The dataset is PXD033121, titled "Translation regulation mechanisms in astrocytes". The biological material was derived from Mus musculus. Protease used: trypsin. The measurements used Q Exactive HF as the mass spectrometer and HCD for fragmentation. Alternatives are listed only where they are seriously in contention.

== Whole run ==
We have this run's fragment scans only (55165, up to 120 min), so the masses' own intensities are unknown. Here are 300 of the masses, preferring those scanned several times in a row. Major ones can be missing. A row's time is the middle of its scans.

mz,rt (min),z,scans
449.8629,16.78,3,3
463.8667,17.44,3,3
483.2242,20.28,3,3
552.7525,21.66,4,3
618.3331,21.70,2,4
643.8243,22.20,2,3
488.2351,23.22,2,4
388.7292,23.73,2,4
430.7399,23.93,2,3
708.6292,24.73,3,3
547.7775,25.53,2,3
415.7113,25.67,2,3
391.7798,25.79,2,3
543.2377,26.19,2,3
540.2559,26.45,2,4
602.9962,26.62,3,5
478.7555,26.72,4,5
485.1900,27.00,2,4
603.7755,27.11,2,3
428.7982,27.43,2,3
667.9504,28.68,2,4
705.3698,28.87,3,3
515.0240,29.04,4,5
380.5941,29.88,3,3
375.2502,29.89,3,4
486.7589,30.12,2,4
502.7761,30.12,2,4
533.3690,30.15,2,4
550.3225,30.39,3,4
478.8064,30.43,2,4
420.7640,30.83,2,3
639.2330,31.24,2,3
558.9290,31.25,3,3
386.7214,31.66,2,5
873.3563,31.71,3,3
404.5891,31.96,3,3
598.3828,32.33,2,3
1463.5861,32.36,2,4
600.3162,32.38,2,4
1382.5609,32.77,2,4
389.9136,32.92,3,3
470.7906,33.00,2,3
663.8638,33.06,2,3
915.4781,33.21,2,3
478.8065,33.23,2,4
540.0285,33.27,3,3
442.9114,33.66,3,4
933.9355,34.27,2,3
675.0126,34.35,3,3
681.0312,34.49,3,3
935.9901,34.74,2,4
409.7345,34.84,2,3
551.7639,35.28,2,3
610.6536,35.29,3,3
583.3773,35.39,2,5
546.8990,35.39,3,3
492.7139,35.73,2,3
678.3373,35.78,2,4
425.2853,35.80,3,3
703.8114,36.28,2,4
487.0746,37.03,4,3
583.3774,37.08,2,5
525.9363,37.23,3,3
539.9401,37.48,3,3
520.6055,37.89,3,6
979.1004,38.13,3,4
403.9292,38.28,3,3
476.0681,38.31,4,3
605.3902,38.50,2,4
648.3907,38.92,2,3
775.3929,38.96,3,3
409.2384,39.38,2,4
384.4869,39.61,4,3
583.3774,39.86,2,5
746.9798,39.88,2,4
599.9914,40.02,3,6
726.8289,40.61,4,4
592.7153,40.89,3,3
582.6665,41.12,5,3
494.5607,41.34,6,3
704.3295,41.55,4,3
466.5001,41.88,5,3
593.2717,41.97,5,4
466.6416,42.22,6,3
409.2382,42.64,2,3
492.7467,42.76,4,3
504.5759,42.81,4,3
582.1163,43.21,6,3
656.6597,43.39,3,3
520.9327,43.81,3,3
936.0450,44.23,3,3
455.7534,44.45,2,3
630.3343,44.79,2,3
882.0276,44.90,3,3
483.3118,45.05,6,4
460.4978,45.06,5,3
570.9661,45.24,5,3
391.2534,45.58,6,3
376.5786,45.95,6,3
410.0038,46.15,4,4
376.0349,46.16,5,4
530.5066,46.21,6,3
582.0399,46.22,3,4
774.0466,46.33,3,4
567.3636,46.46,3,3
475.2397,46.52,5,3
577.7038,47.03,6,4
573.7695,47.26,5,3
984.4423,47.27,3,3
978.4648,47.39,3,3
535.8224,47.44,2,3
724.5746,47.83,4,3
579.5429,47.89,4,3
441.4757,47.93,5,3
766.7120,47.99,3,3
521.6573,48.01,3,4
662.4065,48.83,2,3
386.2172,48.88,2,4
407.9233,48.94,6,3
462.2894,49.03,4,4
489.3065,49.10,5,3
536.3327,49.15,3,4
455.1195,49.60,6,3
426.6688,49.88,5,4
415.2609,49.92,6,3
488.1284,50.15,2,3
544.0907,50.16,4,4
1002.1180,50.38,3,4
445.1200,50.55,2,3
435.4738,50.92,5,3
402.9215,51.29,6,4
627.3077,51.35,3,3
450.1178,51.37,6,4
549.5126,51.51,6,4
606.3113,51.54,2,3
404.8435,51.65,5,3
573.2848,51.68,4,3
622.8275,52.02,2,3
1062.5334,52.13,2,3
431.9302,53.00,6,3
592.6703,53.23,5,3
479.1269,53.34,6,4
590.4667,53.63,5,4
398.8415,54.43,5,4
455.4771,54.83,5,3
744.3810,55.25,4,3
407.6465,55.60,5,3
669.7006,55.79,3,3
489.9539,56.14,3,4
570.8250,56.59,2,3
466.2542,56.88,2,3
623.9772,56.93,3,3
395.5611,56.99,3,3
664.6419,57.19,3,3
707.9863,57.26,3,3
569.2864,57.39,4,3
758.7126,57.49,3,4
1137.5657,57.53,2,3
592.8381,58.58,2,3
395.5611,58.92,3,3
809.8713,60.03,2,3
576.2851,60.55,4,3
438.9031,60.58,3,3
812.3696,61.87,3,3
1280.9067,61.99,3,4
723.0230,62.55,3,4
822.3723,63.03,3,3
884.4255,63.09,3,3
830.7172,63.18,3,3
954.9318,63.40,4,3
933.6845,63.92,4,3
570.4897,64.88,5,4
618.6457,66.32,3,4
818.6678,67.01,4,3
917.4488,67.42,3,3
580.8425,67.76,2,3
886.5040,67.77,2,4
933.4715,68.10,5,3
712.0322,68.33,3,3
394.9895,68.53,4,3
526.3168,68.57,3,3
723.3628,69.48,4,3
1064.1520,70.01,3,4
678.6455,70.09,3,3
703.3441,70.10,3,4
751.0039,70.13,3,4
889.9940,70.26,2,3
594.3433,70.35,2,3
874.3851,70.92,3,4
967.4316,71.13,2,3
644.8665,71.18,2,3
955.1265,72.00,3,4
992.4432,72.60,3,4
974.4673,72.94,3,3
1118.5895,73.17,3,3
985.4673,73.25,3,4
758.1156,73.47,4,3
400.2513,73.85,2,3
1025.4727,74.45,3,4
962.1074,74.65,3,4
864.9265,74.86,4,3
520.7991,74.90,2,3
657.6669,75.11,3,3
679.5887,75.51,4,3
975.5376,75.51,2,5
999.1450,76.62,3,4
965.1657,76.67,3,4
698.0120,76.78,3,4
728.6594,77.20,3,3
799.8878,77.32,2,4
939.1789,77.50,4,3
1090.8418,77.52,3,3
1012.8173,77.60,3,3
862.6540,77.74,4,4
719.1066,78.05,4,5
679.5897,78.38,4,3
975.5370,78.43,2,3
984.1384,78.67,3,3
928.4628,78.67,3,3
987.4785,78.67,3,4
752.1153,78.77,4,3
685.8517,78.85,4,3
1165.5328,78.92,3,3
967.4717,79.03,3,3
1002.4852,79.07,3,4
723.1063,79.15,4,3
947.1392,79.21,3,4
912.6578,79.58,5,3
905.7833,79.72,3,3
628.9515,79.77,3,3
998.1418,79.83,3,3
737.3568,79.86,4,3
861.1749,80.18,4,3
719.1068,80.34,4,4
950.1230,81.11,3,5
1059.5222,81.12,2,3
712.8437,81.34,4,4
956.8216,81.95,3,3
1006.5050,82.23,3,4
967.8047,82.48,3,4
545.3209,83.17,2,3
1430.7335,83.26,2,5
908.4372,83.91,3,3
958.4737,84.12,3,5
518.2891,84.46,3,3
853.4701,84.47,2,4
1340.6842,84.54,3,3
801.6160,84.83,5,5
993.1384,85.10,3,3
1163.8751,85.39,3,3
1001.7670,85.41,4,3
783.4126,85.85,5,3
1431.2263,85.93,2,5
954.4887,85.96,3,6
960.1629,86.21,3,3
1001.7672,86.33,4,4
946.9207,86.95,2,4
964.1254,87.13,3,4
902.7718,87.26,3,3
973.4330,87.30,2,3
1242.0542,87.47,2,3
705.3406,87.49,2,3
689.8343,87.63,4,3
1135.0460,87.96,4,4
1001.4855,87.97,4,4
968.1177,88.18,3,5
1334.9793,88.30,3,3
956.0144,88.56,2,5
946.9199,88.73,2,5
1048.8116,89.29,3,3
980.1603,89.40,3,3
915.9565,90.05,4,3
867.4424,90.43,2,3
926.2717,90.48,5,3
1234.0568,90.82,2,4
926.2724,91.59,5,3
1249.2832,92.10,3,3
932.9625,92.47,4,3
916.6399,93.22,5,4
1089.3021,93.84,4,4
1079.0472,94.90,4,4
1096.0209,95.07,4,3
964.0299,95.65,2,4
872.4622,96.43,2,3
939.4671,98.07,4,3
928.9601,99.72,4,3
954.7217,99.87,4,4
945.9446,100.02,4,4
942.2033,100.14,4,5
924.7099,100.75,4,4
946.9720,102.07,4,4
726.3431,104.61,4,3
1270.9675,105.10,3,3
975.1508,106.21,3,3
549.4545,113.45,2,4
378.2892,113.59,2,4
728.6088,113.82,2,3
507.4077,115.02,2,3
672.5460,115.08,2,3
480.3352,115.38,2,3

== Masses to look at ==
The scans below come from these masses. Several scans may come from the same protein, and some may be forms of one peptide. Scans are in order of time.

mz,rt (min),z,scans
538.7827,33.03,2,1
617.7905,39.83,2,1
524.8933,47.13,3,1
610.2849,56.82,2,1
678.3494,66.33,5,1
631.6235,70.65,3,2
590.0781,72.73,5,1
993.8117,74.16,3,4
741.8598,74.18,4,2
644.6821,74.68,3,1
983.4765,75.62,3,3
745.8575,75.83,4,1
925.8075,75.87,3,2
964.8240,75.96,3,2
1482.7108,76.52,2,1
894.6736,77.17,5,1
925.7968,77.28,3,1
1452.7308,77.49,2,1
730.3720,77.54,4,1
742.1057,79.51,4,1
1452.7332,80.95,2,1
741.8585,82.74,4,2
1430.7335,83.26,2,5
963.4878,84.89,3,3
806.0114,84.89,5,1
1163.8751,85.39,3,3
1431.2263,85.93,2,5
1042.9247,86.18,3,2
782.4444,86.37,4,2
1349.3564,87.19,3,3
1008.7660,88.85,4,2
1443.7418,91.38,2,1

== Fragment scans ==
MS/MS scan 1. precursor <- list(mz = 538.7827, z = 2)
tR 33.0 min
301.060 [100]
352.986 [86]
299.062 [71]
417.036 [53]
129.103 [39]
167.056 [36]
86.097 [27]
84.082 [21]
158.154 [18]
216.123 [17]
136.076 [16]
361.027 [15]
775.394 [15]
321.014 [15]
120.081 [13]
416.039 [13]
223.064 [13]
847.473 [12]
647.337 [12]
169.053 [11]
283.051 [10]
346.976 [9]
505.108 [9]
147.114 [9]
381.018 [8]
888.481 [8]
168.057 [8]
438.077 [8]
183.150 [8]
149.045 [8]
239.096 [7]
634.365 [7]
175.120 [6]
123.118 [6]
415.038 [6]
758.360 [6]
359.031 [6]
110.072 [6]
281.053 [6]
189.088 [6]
Best hit: STLQEIETR - 90%
Interpreted peaks: 86.097 imm(L/I); 175.120 y1; 189.088 b2; 647.337 y5; 758.360 y6-NH3; 775.394 y6; 888.481 y7

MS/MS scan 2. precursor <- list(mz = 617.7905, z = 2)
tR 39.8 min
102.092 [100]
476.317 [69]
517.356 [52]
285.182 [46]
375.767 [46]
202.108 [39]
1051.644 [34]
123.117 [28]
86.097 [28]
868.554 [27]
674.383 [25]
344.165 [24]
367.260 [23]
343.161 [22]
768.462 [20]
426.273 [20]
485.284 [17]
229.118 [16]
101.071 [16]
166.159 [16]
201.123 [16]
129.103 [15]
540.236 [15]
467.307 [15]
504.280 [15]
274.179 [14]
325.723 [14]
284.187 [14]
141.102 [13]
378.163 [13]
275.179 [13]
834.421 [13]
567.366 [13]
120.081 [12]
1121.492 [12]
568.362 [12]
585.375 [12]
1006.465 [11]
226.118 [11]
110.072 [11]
Best hit: LDD(cam)C(cam)GLTEVR - 40%
Interpreted peaks: 86.097 imm(L/I); 201.123 a2; 229.118 b2; 504.280 y4; 674.383 y6; 834.421 y7; 1006.465 y8; 1121.492 y9

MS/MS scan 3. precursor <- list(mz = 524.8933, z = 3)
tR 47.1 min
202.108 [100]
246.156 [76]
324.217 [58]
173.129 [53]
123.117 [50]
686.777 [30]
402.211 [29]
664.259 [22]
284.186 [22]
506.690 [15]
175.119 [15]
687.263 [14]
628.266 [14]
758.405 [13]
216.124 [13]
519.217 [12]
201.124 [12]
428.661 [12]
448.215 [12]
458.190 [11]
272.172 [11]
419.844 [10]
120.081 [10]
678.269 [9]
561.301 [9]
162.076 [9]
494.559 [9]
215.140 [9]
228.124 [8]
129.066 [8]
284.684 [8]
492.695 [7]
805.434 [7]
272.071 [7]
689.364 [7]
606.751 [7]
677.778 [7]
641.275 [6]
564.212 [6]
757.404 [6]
Best hit: SLDIQC(cam)EQLSDAR with a calcium ion in place of two protons (+37.947 Da) (unlocalised) - 90%
Interpreted peaks: 173.129 a2; 175.119 y1; 201.124 b2; 246.156 y2; 419.844 y10+++; 448.215 y4; 458.190 y11+++; 519.217 p-NH3+++; 561.301 y5; 564.212 y9-NH3++; 677.778 y11-H2O++; 678.269 y11-NH3++; 686.777 y11++; 689.364 y6

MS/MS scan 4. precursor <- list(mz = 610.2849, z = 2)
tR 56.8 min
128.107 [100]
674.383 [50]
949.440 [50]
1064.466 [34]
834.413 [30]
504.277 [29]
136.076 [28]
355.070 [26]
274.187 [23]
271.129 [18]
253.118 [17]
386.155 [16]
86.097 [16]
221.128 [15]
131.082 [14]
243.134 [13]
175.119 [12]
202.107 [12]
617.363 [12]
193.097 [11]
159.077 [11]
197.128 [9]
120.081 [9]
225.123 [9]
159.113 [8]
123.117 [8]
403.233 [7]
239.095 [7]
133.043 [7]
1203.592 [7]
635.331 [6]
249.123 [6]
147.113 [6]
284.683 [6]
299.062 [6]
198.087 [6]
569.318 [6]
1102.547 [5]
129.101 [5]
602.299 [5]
Best hit: (ac)-LDDC(cam)GLTEVR - 85%
Interpreted peaks: 86.097 imm(L/I); 128.107 a1; 133.043 imm(C(cam)); 175.119 y1; 243.134 a2; 253.118 b2-H2O; 271.129 b2; 274.187 y2; 386.155 b3; 403.233 y3; 504.277 y4; 617.363 y5; 674.383 y6; 834.413 y7; 949.440 y8; 1064.466 y9

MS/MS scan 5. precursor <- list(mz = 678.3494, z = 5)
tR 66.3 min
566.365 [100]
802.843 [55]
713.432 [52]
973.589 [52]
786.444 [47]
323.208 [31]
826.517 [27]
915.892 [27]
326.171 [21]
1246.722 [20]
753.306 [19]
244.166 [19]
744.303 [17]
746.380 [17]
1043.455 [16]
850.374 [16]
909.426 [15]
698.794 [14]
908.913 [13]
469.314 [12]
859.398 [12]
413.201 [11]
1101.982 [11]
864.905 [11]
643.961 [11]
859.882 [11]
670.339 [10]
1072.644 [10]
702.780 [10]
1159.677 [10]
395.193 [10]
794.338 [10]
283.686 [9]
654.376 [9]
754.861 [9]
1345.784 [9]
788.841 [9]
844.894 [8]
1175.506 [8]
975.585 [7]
Best hit: IVPRDC(cam)GC(cam)KPC(cam)IC(cam)TVPEVSSVFIFPPKPK - 90%
Interpreted peaks: 244.166 y2; 283.686 y5++; 323.208 PPK internal; 326.171 VPE internal; 395.193 b10+++; 413.201 PEVS internal; 469.314 y4; 566.365 y5; 713.432 y6; 786.444 y14++; 826.517 y7; 850.374 b14-H2O++; 859.398 b14++; 908.913 b15++; 973.589 y8; 1072.644 y9; 1159.677 y10; 1246.722 y11; 1345.784 y12

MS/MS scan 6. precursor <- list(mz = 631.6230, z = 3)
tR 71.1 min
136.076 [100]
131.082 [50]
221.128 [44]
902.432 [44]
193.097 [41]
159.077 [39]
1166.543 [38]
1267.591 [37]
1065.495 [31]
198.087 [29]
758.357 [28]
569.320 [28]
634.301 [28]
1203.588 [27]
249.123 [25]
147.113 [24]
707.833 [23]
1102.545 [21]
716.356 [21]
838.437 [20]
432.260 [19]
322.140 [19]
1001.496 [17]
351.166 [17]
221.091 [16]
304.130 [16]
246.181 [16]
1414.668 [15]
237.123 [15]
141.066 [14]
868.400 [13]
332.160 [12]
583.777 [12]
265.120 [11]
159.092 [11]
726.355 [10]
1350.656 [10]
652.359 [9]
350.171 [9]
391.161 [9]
Best hit: ASGYSFTNYWM(ox)HWVK - 85%
Interpreted peaks: 131.082 a2; 136.076 imm(Y); 141.066 b2-H2O; 147.113 y1; 159.077 b2; 159.092 imm(W); 193.097 GY-CO internal; 198.087 b3-H2O; 221.091 GY internal; 221.128 FT-CO internal; 246.181 y2; 249.123 FT internal; 350.171 y5-NH3++; 432.260 y3; 569.320 y4; 652.359 y5-CH4SO; 716.356 y5; 838.437 y6-CH4SO; 902.432 y6; 1001.496 y7-CH4SO; 1065.495 y7

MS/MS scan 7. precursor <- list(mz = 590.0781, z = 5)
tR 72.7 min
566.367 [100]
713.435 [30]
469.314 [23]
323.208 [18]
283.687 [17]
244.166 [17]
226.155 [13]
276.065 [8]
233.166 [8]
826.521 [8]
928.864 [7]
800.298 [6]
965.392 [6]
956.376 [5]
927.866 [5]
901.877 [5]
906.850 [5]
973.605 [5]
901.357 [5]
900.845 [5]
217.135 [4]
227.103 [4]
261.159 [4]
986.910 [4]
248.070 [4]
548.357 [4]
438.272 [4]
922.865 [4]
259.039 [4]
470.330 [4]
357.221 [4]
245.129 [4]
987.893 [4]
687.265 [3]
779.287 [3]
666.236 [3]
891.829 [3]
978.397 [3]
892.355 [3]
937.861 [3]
Best hit: DC(cam)GC(cam)KPC(cam)IC(cam)TVPEVSSVFIFPPKPK and an aluminium ion in place of three protons (+23.958 Da), position not fixed by the fragments - 40%
Interpreted peaks: 217.135 FP-CO internal; 226.155 y2-H2O; 233.166 FI-CO internal; 244.166 y2; 245.129 FP internal; 248.070 a2; 261.159 FI internal; 276.065 b2; 283.687 y5++; 323.208 PPK internal; 357.221 y6++; 469.314 y4; 566.367 y5; 713.435 y6; 826.521 y7; 928.864 b16-H2O++; 937.861 b16++; 978.397 b17-H2O++

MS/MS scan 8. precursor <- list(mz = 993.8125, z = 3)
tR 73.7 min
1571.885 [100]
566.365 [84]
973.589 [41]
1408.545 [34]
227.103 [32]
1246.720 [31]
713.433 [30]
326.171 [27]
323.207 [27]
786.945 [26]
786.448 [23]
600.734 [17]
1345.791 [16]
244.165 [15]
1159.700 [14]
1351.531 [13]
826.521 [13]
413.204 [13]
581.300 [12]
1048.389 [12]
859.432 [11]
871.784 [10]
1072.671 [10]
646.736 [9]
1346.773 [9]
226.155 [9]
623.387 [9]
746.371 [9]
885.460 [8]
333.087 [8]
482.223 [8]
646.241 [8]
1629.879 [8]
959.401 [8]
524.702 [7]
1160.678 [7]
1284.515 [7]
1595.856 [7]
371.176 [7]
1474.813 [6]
Best hit: (cam)-DC(cam)GC(cam)KPC(cam)IC(cam)TVPEVSSVFIFPPKPK - 35%; else D(cam)C(cam)GC(cam)KPC(cam)IC(cam)TVPEVSSVFIFPPKPK - 35%; else DC(cam)GC(cam)K(cam)PC(cam)IC(cam)TVPEVSSVFIFPPKPK - 5%
Interpreted peaks for the leading candidate: 226.155 y2-H2O; 227.103 PE internal; 244.165 y2; 323.207 PPK internal; 326.171 VPE internal; 333.087 b2; 371.176 PC(cam)I internal; 413.204 PEVS internal; 524.702 b8++; 566.365 y5; 646.241 b10-H2O++; 646.736 b10-NH3++; 713.433 y6; 786.448 y14++; 786.945 y14++ M+1; 826.521 y7; 973.589 y8; 1048.389 b8; 1072.671 y9; 1159.700 y10; 1246.720 y11; 1345.791 y12; 1408.545 b11; 1474.813 y13; 1571.885 y14

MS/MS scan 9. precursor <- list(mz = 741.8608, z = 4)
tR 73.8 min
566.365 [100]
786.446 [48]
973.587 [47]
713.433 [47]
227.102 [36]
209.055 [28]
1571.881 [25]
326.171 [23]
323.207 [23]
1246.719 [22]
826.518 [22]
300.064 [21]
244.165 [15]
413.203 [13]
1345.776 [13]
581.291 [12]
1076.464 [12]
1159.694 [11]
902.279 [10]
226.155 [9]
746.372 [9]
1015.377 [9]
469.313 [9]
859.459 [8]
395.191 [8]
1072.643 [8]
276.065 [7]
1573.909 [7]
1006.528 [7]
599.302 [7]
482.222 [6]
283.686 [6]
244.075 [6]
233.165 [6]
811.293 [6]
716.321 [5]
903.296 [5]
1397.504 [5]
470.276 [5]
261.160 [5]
Relative to scan 5, this peptide measures about 423.30 Da lighter. Shared peaks include scan 5's y5++, y6, y7, y8, y10, y11, y12 and y14++.
Best hit: (ac)-DC(cam)GC(cam)KPC(cam)IC(cam)TVPEVSSVFIFPPKPK - 55%; else DC(cam)GC(cam)K(ac)PC(cam)IC(cam)TVPEVSSVFIFPPKPK - 30%
Interpreted peaks for the leading candidate: 226.155 y2-H2O; 227.102 PE internal; 233.165 FI-CO internal; 244.165 y2; 261.160 FI internal; 283.686 y5++; 300.064 b2-H2O; 323.207 PPK internal; 326.171 VPE internal; 413.203 PEVS internal; 469.313 y4; 470.276 FPPK internal; 566.365 y5; 599.302 PEVSSV internal; 713.433 y6; 786.446 y14++; 826.518 y7; 973.587 y8; 1015.377 b8-H2O; 1159.694 y10; 1246.719 y11; 1345.776 y12; 1571.881 y14

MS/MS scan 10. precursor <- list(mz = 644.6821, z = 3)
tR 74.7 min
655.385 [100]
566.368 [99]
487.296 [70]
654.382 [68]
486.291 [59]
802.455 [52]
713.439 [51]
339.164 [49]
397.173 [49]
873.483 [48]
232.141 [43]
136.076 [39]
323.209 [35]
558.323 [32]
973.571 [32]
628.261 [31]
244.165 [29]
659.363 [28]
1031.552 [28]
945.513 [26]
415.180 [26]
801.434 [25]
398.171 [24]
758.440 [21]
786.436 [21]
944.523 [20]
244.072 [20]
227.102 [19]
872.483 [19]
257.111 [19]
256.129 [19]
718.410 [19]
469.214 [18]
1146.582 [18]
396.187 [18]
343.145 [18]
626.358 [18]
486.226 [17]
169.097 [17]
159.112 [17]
Against scan 5, the neutral mass is about 1455.69 Da lighter. The peaks in common include scan 5's y2, y5, y6, y8 and y14++.
Best hit: C(cam)TVPEVSSVFIFPPKPK - 85%
Interpreted peaks: 244.072 b2-H2O; 244.165 y2; 323.209 PPK internal; 343.145 b3-H2O; 487.296 y8++; 566.368 y5; 713.439 y6; 786.436 y14++; 973.571 y8

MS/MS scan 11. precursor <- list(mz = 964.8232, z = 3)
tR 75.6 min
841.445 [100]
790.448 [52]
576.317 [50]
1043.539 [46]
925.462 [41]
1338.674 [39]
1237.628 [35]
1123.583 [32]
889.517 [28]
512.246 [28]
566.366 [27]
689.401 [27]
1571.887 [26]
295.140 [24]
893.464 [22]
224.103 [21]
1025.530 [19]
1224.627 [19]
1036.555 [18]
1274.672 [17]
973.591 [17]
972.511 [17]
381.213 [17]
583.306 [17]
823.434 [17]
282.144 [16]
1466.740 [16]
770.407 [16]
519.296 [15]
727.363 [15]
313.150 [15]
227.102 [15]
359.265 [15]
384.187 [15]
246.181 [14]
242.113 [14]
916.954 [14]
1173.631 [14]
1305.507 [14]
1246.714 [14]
Best hit: TTPPSVYP(ox)LAPGSAAQTNSM(ox)VTLGC(cam)LVK - 70%
Interpreted peaks: 224.103 PGS-H2O internal; 242.113 PGS internal; 246.181 y2; 282.144 b3-H2O; 313.150 APGS internal; 359.265 y3; 381.213 PPSV internal; 384.187 PGSAA internal; 512.246 PGSAAQ internal; 519.296 y4; 576.317 y5; 583.306 b6; 689.401 y6; 790.448 y7; 889.517 y8; 893.464 y18-CH4SO++; 916.954 y18-NH3++; 925.462 y18++; 972.511 b9; 1025.530 b10-H2O; 1036.555 y9; 1043.539 b10; 1123.583 y10; 1173.631 y11-CH4SO; 1237.628 y11; 1274.672 y12-CH4SO; 1338.674 y12; 1466.740 y13

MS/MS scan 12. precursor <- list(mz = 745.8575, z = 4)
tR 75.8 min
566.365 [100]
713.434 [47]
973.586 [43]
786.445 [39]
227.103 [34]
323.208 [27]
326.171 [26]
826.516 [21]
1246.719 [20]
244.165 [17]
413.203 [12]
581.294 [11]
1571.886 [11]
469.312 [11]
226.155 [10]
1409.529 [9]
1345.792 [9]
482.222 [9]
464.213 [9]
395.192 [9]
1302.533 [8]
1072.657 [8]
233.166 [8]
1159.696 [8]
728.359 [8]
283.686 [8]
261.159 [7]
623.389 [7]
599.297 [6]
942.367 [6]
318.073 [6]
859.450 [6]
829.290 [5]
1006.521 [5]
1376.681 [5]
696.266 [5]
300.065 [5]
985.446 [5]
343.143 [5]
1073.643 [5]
Best hit: DC(cam)GC(cam)K(cm)PC(cam)IC(cam)TVPEVSSVFIFPPKPK - 35%
Interpreted peaks: 226.155 y2-H2O; 227.103 PE internal; 233.166 FI-CO internal; 244.165 y2; 261.159 FI internal; 283.686 y5++; 323.208 PPK internal; 326.171 VPE internal; 413.203 PEVS internal; 469.312 y4; 566.365 y5; 696.266 b11-H2O++; 713.434 y6; 786.445 y14++; 826.516 y7; 973.586 y8; 1072.657 y9; 1159.696 y10; 1246.719 y11; 1345.792 y12; 1409.529 b11; 1571.886 y14

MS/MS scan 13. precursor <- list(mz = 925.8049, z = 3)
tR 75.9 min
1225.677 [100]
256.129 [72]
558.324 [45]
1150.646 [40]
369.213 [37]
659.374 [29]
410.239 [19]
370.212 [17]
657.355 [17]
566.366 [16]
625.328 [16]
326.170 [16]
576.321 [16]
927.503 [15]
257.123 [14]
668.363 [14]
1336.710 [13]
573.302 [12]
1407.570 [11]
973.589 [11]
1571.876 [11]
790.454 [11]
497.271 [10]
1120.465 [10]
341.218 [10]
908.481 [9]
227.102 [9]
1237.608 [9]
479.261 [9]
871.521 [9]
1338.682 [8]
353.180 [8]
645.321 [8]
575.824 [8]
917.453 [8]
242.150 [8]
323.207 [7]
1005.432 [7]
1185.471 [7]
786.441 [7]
Best hit: TPPSVYPLAPGSAAQTNSM(ox)VTLGC(cam)LVK - 55%
Interpreted peaks: 576.321 y5; 645.321 b6; 790.454 y7; 1338.682 y12

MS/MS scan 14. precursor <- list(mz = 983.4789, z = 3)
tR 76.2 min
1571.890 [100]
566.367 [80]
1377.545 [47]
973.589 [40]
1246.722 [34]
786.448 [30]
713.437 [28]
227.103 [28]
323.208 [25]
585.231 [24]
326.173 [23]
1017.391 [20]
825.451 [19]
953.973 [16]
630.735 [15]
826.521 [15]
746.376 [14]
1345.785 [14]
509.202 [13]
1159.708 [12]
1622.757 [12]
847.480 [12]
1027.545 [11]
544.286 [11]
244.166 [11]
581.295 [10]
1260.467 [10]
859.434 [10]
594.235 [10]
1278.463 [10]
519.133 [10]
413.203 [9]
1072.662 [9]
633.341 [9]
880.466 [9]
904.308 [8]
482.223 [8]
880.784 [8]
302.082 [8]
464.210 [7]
Relative to scan 5, the neutral mass is about 439.30 Da lighter. Shared peaks include that scan's y5, y6, y7, y8, y9, y11, y12 and y14++.
Best hit: (+26)-DC(cam)GC(cam)KPC(cam)IC(cam)TVPEVSSVFIFPPKPK - 85%
Interpreted peaks: 227.103 PE internal; 244.166 y2; 302.082 b2; 323.208 PPK internal; 326.173 VPE internal; 413.203 PEVS internal; 509.202 b8++; 519.133 b4; 566.367 y5; 630.735 b10-H2O++; 713.437 y6; 786.448 y14++; 826.521 y7; 904.308 b7; 973.589 y8; 1017.391 b8; 1072.662 y9; 1246.722 y11; 1260.467 b10-H2O; 1278.463 b10; 1345.785 y12; 1377.545 b11; 1571.890 y14

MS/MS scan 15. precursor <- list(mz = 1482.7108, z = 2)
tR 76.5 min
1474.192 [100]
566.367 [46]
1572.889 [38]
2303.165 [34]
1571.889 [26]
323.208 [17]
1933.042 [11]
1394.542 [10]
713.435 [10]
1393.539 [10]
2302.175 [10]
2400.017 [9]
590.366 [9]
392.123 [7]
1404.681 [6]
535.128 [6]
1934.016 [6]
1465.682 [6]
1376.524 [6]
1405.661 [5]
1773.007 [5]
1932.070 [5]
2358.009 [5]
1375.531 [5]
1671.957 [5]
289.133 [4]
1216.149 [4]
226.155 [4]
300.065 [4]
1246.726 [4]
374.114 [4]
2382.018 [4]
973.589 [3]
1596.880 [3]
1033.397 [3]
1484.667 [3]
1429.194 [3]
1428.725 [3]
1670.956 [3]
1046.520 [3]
Best hit: (ac)-DC(cam)GC(cam)KPC(cam)IC(cam)TVPEVSSVFIFPPKPK - 30%
Interpreted peaks: 226.155 y2-H2O; 289.133 C(cam)K internal; 300.065 b2-H2O; 323.208 PPK internal; 535.128 b4; 566.367 y5; 713.435 y6; 973.589 y8; 1033.397 b8; 1246.726 y11; 1375.531 b11-H2O; 1376.524 b11-NH3; 1393.539 b11; 1394.542 b11 M+1; 1474.192 p-NH3++; 1571.889 y14; 1572.889 y14 M+1; 1670.956 y15; 1671.957 y15 M+1; 2382.018 b20-NH3

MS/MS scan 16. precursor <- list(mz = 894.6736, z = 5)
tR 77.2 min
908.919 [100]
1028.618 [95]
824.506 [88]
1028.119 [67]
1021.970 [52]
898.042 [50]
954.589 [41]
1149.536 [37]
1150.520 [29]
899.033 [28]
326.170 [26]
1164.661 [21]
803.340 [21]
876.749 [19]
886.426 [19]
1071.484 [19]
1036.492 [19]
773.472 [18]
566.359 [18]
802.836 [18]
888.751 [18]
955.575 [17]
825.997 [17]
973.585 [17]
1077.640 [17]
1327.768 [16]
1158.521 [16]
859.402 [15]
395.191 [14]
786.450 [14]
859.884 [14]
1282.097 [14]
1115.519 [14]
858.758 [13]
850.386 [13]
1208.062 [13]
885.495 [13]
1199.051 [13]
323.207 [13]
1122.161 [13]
Relative to scan 5, this peptide measures about 1081.62 Da heavier. Shared peaks include that scan's b10+++, b14++ and b15++. Moved by the same mass, divided by the ion's charge: scan 5's y5++ to 824.506 (y15++ here).
Best hit: IVPRDC(cam)GC(cam)KPC(cam)IC(cam)TVPEVSSVFIFPPKPKDVLTITLTPK - 90%
Interpreted peaks: 323.207 PPK internal; 326.170 VPE internal; 395.191 b10+++; 773.472 y7; 824.506 y15++; 850.386 b14-H2O++; 859.402 b14++; 898.042 y16++; 908.919 b15++; 954.589 y17++; 1021.970 b17++; 1028.119 y18++; 1028.618 y18++ M+1; 1071.484 b18++; 1077.640 y19++; 1149.536 b20-H2O++; 1158.521 b20++; 1164.661 y21++; 1199.051 b21-H2O++; 1208.062 b21++

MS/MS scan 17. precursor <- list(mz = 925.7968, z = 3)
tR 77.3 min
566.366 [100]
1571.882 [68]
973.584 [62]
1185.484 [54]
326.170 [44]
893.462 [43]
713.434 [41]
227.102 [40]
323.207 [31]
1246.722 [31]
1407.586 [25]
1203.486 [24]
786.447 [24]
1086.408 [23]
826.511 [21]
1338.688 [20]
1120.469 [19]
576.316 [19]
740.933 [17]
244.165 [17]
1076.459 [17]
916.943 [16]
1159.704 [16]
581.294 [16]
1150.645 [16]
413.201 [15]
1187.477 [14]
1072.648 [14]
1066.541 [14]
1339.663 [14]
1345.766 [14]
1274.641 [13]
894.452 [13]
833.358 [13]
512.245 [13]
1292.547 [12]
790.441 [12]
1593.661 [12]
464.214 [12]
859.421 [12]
Best hit: TPPSVYPLAPGSAAQTNSM(ox)VTLGC(cam)LVK - 45%
Interpreted peaks: 576.316 y5; 790.441 y7; 916.943 y18-NH3++; 1338.688 y12

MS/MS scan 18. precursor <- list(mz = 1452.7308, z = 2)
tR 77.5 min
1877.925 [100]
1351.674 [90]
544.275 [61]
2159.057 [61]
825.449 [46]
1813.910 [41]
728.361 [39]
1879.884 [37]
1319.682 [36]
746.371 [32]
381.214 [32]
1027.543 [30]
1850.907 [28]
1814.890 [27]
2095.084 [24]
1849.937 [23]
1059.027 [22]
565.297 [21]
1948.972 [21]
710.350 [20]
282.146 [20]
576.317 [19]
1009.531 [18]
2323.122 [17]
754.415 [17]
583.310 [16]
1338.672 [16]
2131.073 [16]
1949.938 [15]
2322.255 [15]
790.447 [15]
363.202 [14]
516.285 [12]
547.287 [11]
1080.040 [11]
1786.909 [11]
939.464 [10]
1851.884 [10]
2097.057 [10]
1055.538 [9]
Best hit: TTPPSVYPLAPGS(fo)AAQTNSM(ox)VTLGC(cam)LVK - 35%
Interpreted peaks: 282.146 b3-H2O; 381.214 PPSV internal; 544.275 PPSVY internal; 565.297 b6-H2O; 576.317 y5; 583.310 b6; 728.361 b7-H2O; 746.371 b7; 790.447 y7; 939.464 y18++; 1009.531 b10-H2O; 1027.543 b10; 1080.040 y21++; 1319.682 y26-CH4SO++; 1338.672 y12; 1351.674 y26++; 1813.910 y18-CH4SO; 1850.907 b19-H2O; 1851.884 b19-NH3; 1877.925 y18; 1948.972 y19; 2095.084 y21-CH4SO; 2159.057 y21

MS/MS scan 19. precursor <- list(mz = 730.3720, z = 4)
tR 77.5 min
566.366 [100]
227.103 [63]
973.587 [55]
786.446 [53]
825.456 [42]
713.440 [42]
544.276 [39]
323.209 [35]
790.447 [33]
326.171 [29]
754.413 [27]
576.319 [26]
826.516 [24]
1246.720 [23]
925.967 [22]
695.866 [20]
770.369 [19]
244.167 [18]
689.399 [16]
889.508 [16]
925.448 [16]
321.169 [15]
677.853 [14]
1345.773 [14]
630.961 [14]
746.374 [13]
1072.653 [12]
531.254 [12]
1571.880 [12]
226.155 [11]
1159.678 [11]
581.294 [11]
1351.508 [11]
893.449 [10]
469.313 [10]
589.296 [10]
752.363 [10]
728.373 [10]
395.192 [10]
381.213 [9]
Best hit: (ac)-TTPPSVYPLAPGSAAQTNSM(ox)VTLGC(cam)LVK - 25%; else (ac)-TTPPSVYPLAP(ox)GSAAQTNSMVTLGC(cam)LVK - 10%
Interpreted peaks for the leading candidate: 227.103 b2-H2O; 381.213 PPSV internal; 544.276 PPSVY internal; 576.319 y5; 689.399 y6; 770.369 b7-H2O; 790.447 y7; 889.508 y8; 925.448 y18++

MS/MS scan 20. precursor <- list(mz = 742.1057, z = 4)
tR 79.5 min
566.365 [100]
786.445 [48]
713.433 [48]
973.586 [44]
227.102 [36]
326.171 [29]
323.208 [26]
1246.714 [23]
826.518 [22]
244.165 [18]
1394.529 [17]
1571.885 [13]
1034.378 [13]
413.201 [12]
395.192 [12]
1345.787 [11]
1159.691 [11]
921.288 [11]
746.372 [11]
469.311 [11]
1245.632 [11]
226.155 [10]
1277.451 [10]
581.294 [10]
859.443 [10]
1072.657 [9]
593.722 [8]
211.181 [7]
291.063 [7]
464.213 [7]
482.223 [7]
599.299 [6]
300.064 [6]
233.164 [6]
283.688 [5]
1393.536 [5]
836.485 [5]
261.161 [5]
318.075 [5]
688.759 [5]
Relative to scan 14, the neutral mass is about 16.98 Da heavier. Shared peaks include scan 14's y6, y7, y8, y9, y11, y12, y14 and y14++. Moved by the same mass: scan 14's b8 to 1034.378, b11 to 1394.529.
Best hit: (carb)-DC(cam)GC(cam)KPC(cam)IC(cam)TVPEVSSVFIFPPKPK - 60%; else DC(cam)GC(cam)K(carb)PC(cam)IC(cam)TVPEVSSVFIFPPKPK - 5%
Interpreted peaks for the leading candidate: 226.155 y2-H2O; 227.102 PE internal; 233.164 FI-CO internal; 244.165 y2; 261.161 FI internal; 283.688 y5++; 323.208 PPK internal; 326.171 VPE internal; 413.201 PEVS internal; 469.311 y4; 566.365 y5; 599.299 PEVSSV internal; 688.759 b11-H2O++; 713.433 y6; 786.445 y14++; 826.518 y7; 973.586 y8; 1034.378 b8; 1072.657 y9; 1159.691 y10; 1246.714 y11; 1277.451 b10-H2O; 1345.787 y12; 1394.529 b11; 1571.885 y14

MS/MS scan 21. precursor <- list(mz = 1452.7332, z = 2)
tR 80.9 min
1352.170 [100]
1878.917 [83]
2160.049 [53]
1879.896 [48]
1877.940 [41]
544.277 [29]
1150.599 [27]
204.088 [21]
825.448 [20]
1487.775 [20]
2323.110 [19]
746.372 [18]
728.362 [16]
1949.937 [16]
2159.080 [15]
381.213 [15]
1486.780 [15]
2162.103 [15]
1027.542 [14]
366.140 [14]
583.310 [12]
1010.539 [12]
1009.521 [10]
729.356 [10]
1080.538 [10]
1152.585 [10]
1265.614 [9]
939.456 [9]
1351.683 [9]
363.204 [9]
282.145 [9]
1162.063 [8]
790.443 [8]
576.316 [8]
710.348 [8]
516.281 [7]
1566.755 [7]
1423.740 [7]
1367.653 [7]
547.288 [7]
Best hit: TTPPSVYPLAPGSAAQTNS(fo)M(ox)VTLGC(cam)LVK - 30%
Interpreted peaks: 282.145 b3-H2O; 381.213 PPSV internal; 544.277 PPSVY internal; 576.316 y5; 583.310 b6; 728.362 b7-H2O; 746.372 b7; 790.443 y7; 939.456 y18++; 1009.521 b10-H2O; 1027.542 b10; 1152.585 y22-H2O++; 1265.614 y11; 1351.683 y26++; 1877.940 y18; 2159.080 y21

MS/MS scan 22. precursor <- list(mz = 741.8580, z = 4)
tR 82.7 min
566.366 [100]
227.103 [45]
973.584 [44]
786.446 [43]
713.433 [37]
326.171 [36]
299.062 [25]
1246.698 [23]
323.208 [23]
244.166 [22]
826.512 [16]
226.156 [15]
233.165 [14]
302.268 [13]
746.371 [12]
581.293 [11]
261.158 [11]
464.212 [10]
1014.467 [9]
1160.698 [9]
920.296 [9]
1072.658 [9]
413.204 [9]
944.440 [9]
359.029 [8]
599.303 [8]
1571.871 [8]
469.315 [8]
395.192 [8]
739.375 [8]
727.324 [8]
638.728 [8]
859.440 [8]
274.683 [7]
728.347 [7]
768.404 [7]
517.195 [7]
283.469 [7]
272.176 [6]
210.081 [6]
Best hit: (ac)-DC(cam)GC(cam)KPC(cam)IC(cam)TVPEVSSVFIFPPKPK - 30%
Interpreted peaks: 226.156 y2-H2O; 227.103 PE internal; 233.165 FI-CO internal; 244.166 y2; 261.158 FI internal; 323.208 PPK internal; 326.171 VPE internal; 413.204 PEVS internal; 469.315 y4; 517.195 b8++; 566.366 y5; 599.303 PEVSSV internal; 638.728 b10-H2O++; 713.433 y6; 786.446 y14++; 826.512 y7; 920.296 b7; 973.584 y8; 1072.658 y9; 1246.698 y11; 1571.871 y14

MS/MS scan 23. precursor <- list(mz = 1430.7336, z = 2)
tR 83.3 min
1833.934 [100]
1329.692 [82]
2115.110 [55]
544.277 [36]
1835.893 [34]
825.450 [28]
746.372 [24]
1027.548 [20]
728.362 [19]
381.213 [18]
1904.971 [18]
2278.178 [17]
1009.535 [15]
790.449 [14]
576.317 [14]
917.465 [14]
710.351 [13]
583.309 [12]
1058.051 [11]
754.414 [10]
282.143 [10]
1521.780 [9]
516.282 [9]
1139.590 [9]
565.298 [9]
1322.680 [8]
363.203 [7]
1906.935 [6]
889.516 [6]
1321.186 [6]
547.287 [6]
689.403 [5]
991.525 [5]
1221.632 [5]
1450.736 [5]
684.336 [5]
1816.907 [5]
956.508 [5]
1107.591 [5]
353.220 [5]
Best hit: TTPPSVYPLAPGSAAQTNSMVTLGC(cam)LVK - 99%
Interpreted peaks: 282.143 b3-H2O; 381.213 PPSV internal; 544.277 PPSVY internal; 565.298 b6-H2O; 576.317 y5; 583.309 b6; 689.403 y6; 728.362 b7-H2O; 746.372 b7; 790.449 y7; 889.516 y8; 917.465 y18++; 956.508 b9; 1009.535 y20++; 1027.548 b10; 1058.051 y21++; 1107.591 y10; 1139.590 y22++; 1221.632 y11; 1321.186 y26-NH3++; 1322.680 y12; 1329.692 y26++; 1450.736 y13; 1521.780 y14; 1816.907 y18-NH3; 1833.934 y18; 1904.971 y19; 2115.110 y21; 2278.178 y22

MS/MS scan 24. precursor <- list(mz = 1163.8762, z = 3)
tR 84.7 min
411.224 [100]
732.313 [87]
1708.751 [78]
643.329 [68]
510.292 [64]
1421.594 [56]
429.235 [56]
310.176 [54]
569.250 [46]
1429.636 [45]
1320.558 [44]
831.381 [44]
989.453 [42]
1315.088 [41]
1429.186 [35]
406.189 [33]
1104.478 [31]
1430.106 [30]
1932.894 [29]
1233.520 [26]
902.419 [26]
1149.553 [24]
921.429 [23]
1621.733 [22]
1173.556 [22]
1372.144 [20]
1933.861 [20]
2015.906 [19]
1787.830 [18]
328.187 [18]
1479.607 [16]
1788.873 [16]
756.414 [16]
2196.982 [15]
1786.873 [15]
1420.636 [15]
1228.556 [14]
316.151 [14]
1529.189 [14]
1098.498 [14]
Best hit: ATLTVDTSSSTAYM(ox)ELHSLTSEDSLVYYC(cam)AR with an M+2 precursor - 55%
Interpreted peaks: 316.151 TVD internal; 406.189 y3; 429.235 LTVD internal; 569.250 y4; 732.313 y5; 831.381 y6; 1621.733 b29++; 1708.751 y30++

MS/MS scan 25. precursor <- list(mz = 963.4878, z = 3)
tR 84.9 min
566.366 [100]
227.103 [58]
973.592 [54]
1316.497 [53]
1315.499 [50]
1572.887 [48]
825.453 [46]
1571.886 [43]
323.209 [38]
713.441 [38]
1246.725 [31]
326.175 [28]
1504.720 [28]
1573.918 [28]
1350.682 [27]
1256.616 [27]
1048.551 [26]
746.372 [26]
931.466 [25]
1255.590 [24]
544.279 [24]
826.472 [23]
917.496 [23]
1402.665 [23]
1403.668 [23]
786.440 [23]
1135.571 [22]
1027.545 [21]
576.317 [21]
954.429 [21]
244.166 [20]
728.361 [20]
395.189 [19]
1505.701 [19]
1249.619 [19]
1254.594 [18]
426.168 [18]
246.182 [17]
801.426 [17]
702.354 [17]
Best hit: TTPPSVYPLAPGSAAQTNSMVT(fo)LGC(cam)LVK - 35%
Interpreted peaks: 246.182 y2; 544.279 PPSVY internal; 576.317 y5; 728.361 b7-H2O; 746.372 b7; 801.426 y7-NH3; 917.496 y8; 931.466 y18++; 1027.545 b10; 1048.551 y9; 1135.571 y10; 1249.619 y11; 1350.682 y12

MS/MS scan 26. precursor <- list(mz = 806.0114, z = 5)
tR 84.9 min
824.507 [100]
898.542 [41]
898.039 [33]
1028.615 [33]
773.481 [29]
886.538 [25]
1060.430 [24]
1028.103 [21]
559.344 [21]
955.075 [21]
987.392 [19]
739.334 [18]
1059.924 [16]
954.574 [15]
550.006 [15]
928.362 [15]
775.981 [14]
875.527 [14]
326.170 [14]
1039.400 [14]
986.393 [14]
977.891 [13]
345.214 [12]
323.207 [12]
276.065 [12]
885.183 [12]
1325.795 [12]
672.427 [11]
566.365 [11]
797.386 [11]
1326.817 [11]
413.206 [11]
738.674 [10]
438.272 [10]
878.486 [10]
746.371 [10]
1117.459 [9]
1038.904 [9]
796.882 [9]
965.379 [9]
Best hit: DC(cam)GC(cam)KPC(cam)IC(cam)TVPEVSSVFIFPPKPKDVLTITLTPK with a sodium ion in place of a proton (+21.982 Da) (unlocalised) - 40%
Interpreted peaks: 276.065 b2; 323.207 PPK internal; 345.214 y3; 550.006 y15+++; 559.344 y5; 672.427 y6; 773.481 y7; 775.981 y14++; 824.507 y15++; 898.039 y16++; 898.542 y16++ M+1; 928.362 b16-NH3++; 954.574 y17++; 955.075 y17++ M+1; 977.891 b17-NH3++; 986.393 b17++; 1028.103 y18++; 1059.924 b18++; 1060.430 b18++ M+1; 1325.795 y12

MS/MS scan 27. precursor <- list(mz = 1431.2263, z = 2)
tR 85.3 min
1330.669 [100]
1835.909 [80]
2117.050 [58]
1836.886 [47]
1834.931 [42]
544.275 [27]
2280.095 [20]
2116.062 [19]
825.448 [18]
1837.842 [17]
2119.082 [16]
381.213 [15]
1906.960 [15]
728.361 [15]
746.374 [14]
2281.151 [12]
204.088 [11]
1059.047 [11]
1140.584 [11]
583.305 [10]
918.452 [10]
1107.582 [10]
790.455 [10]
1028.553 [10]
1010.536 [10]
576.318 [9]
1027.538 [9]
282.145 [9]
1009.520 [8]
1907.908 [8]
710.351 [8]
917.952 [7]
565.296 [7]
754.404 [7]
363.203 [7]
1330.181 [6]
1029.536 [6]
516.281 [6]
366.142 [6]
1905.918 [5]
Relative to scan 23, this peptide measures about 0.99 Da heavier. Shared peaks include scan 23's b6, b7, b10, y5, y7 and y10. Moved by the same mass, divided by the ion's charge: that scan's y18 to 1834.931, y18++ to 917.952, y19 to 1905.918, y21 to 2116.062, y26++ to 1330.181.
Best hit: TTPPSVYPLAPGSAAQTN(deam)SMVTLGC(cam)LVK - 60%; else TTPPSVYPLAPGSAAQ(deam)TNSMVTLGC(cam)LVK - 25%
Interpreted peaks for the leading candidate: 282.145 b3-H2O; 381.213 PPSV internal; 544.275 PPSVY internal; 565.296 b6-H2O; 576.318 y5; 583.305 b6; 728.361 b7-H2O; 746.374 b7; 790.455 y7; 917.952 y18++; 918.452 y18++ M+1; 1009.520 b10-H2O; 1027.538 b10; 1107.582 y10; 1330.181 y26++; 1834.931 y18; 1905.918 y19; 2116.062 y21

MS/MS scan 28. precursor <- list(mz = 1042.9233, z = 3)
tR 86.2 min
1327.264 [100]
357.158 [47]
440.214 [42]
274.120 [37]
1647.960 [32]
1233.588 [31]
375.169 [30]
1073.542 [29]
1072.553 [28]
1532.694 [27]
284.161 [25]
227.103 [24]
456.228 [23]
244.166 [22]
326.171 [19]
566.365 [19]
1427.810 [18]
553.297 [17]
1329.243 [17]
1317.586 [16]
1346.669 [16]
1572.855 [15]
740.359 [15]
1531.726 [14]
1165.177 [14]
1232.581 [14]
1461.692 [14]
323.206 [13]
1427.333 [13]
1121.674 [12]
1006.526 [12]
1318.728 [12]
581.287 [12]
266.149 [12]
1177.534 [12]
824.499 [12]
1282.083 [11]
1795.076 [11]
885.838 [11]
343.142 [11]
Best hit: IC(cam)TVPEVSSVFIFPPKPKDVLTITLTPK - 90%
Interpreted peaks: 244.166 y2; 274.120 b2; 323.206 PPK internal; 326.171 VPE internal; 357.158 b3-H2O; 375.169 b3; 456.228 b4-H2O; 824.499 y15++; 1072.553 b10; 1318.728 y24-NH3++; 1327.264 y24++; 1427.333 y26++; 1795.076 y16

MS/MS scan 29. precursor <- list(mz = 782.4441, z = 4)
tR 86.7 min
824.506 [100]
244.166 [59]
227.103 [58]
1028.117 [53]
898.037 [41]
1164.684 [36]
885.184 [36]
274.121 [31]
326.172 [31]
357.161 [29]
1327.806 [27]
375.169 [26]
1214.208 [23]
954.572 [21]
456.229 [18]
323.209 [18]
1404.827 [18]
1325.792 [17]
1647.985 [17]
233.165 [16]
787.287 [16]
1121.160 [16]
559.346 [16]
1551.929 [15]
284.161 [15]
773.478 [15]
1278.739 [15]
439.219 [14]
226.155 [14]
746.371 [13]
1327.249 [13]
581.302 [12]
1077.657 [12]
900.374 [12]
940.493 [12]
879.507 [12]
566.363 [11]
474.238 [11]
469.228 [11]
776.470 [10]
The same neutral mass as scan 28, at another charge. Shared peaks include that scan's b2, b3, y2, y15++ and y24++.
Best hit: IC(cam)TVPEVSSVFIFPPKPKDVLTITLTPK - 99%
Interpreted peaks: 226.155 y2-H2O; 227.103 PE internal; 244.166 y2; 274.121 b2; 323.209 PPK internal; 326.172 VPE internal; 357.161 b3-H2O; 375.169 b3; 456.229 b4-H2O; 474.238 b4; 559.346 y5; 773.478 y7; 824.506 y15++; 885.184 y24+++; 898.037 y16++; 954.572 y17++; 1028.117 y18++; 1077.657 y19++; 1121.160 y20++; 1164.684 y21++; 1214.208 y22++; 1278.739 y23++; 1325.792 y12; 1327.249 y24++; 1647.985 y15

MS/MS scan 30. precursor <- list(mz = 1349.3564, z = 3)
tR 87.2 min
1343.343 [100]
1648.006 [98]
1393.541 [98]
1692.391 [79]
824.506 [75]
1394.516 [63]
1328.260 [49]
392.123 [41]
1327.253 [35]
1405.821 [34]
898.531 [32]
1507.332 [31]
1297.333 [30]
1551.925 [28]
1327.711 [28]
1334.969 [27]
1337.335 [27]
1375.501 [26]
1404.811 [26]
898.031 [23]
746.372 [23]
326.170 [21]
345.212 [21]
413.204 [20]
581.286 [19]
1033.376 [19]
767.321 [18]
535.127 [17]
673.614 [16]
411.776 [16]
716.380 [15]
Best hit: (ac)-DC(cam)GC(cam)KPC(cam)IC(cam)TVPEVSSVFIFPPKPKDVLTITLTPK - 35%
Interpreted peaks: 326.170 VPE internal; 345.212 y3; 413.204 PEVS internal; 535.127 b4; 824.506 y15++; 898.031 y16++; 898.531 y16++ M+1; 1033.376 b8; 1327.253 y24++; 1343.343 p-H2O+++; 1375.501 b11-H2O; 1393.541 b11; 1507.332 y27++; 1648.006 y15; 1692.391 y30++

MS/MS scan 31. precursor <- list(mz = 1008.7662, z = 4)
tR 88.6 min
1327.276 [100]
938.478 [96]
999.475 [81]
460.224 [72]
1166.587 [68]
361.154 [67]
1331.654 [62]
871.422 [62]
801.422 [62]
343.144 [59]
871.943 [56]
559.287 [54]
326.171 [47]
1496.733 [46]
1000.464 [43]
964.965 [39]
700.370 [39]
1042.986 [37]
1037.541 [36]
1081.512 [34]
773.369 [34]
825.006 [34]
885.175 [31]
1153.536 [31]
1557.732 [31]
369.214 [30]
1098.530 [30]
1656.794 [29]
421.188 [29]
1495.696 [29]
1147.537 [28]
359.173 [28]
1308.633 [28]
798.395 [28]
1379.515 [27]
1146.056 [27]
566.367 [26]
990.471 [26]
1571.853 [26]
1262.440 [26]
Best hit: unassigned

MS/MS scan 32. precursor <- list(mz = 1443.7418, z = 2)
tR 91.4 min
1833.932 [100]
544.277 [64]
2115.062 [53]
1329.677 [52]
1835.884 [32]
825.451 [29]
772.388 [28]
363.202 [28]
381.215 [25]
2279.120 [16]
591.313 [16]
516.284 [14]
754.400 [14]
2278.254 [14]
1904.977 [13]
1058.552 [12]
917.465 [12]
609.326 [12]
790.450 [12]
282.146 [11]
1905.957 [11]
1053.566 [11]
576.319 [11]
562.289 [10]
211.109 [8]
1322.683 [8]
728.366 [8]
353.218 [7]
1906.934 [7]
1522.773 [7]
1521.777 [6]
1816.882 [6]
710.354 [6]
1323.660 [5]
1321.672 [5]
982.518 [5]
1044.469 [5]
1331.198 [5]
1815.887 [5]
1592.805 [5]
Best hit: (+26)-TTPPSVYPLAPGSAAQTNSMVTLGC(cam)LVK - 40%
Interpreted peaks: 211.109 b2-H2O; 282.146 PPS internal; 381.215 PPSV internal; 544.277 PPSVY internal; 576.319 y5; 591.313 b6-H2O; 609.326 b6; 772.388 b7; 790.450 y7; 917.465 y18++; 982.518 b9; 1053.566 b10; 1322.683 y12; 1329.677 y26++; 1521.777 y14; 1522.773 y14 M+1; 1592.805 y15; 1816.882 y18-NH3; 1833.932 y18; 1904.977 y19

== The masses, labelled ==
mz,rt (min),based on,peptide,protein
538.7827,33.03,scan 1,STLQEIETR,Ngef
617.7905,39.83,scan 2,LDD(cam)C(cam)GLTEVR (only a guess),"Rnh1, if the peptide is right"
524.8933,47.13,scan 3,SLDIQC(cam)EQLSDAR + a calcium ion in place of two protons (+37.947 Da) (site open),Rnh1
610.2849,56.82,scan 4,(ac)-LDDC(cam)GLTEVR,Rnh1
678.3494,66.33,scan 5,IVPRDC(cam)GC(cam)KPC(cam)IC(cam)TVPEVSSVFIFPPKPK,Ighg1
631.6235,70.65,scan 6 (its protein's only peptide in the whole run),ASGYSFTNYWM(ox)HWVK,IgG1 heavy chain VDJ region (X5J5F7) (rests on one peptide)
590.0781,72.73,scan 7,DC(cam)GC(cam)KPC(cam)IC(cam)TVPEVSSVFIFPPKPK with an aluminium ion in place of three protons (+23.958 Da) (unlocalised) (only a guess),"Ighg1, if the peptide is right"
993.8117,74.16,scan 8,(cam)-DC(cam)GC(cam)KPC(cam)IC(cam)TVPEVSSVFIFPPKPK (only a guess),"Ighg1, if the peptide is right"
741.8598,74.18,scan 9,(ac)-DC(cam)GC(cam)KPC(cam)IC(cam)TVPEVSSVFIFPPKPK (site uncertain),Ighg1
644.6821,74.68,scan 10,C(cam)TVPEVSSVFIFPPKPK,Ighg1
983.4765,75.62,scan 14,(+26)-DC(cam)GC(cam)KPC(cam)IC(cam)TVPEVSSVFIFPPKPK,Ighg1
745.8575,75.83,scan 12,DC(cam)GC(cam)K(cm)PC(cam)IC(cam)TVPEVSSVFIFPPKPK (only a guess),"Ighg1, if the peptide is right"
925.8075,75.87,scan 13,TPPSVYPLAPGSAAQTNSM(ox)VTLGC(cam)LVK (uncertain),"Ighg1, if the peptide is right"
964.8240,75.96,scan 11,TTPPSVYP(ox)LAPGSAAQTNSM(ox)VTLGC(cam)LVK (uncertain),"Ighg1, if the peptide is right"
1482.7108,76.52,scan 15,(ac)-DC(cam)GC(cam)KPC(cam)IC(cam)TVPEVSSVFIFPPKPK (only a guess),"Ighg1, if the peptide is right"
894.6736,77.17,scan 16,IVPRDC(cam)GC(cam)KPC(cam)IC(cam)TVPEVSSVFIFPPKPKDVLTITLTPK,Ighg1
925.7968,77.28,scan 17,TPPSVYPLAPGSAAQTNSM(ox)VTLGC(cam)LVK (only a guess),"Ighg1, if the peptide is right"
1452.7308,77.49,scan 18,TTPPSVYPLAPGS(fo)AAQTNSM(ox)VTLGC(cam)LVK (only a guess),"Ighg1, if the peptide is right"
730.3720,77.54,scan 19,(ac)-TTPPSVYPLAPGSAAQTNSM(ox)VTLGC(cam)LVK (only a guess),"Ighg1, if the peptide is right"
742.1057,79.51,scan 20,(carb)-DC(cam)GC(cam)KPC(cam)IC(cam)TVPEVSSVFIFPPKPK (uncertain),"Ighg1, if the peptide is right"
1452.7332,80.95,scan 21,TTPPSVYPLAPGSAAQTNS(fo)M(ox)VTLGC(cam)LVK (only a guess),"Ighg1, if the peptide is right"
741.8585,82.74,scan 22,(ac)-DC(cam)GC(cam)KPC(cam)IC(cam)TVPEVSSVFIFPPKPK (only a guess),"Ighg1, if the peptide is right"
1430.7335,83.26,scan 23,TTPPSVYPLAPGSAAQTNSMVTLGC(cam)LVK,Ighg1
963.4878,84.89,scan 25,TTPPSVYPLAPGSAAQTNSMVT(fo)LGC(cam)LVK (only a guess),"Ighg1, if the peptide is right"
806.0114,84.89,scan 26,"DC(cam)GC(cam)KPC(cam)IC(cam)TVPEVSSVFIFPPKPKDVLTITLTPK and a sodium ion in place of a proton (+21.982 Da), position not fixed by the fragments (only a guess)","Ighg1, if the peptide is right"
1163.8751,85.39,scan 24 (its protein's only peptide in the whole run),ATLTVDTSSSTAYM(ox)ELHSLTSEDSLVYYC(cam)AR with an M+2 precursor (uncertain),"Pot. H26-1 variable region (Q5R3X0), if the peptide is right (rests on one peptide)"
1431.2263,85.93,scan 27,TTPPSVYPLAPGSAAQTN(deam)SMVTLGC(cam)LVK (site uncertain),Ighg1
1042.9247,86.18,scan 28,IC(cam)TVPEVSSVFIFPPKPKDVLTITLTPK,Ighg1
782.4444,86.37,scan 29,IC(cam)TVPEVSSVFIFPPKPKDVLTITLTPK,Ighg1
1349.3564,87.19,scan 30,(ac)-DC(cam)GC(cam)KPC(cam)IC(cam)TVPEVSSVFIFPPKPKDVLTITLTPK (only a guess),"Ighg1, if the peptide is right"
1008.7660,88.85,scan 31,no label,-
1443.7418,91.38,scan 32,(+26)-TTPPSVYPLAPGSAAQTNSMVTLGC(cam)LVK (only a guess),"Ighg1, if the peptide is right"

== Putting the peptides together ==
- Scans 3 and 4: 2 peptides of Ribonuclease inhibitor (Rnh1, Q91VI7). These scans cover residues 2-14 and 30-39 of its 456 residues. Scan 2 may belong here too.
- Scans 5, 9, 10, 14, 16, 23, 27, 28 and 29: 6 peptides of Ig gamma-1 chain C region secreted form (Ighg1, P01868). These scans cover residues 3-30 and 97-135 of its 324 residues. Scans 7, 8, 11, 12, 13, 15, 17, 18, 19, 20, 21, 22, 25, 26, 30 and 32 may belong here too.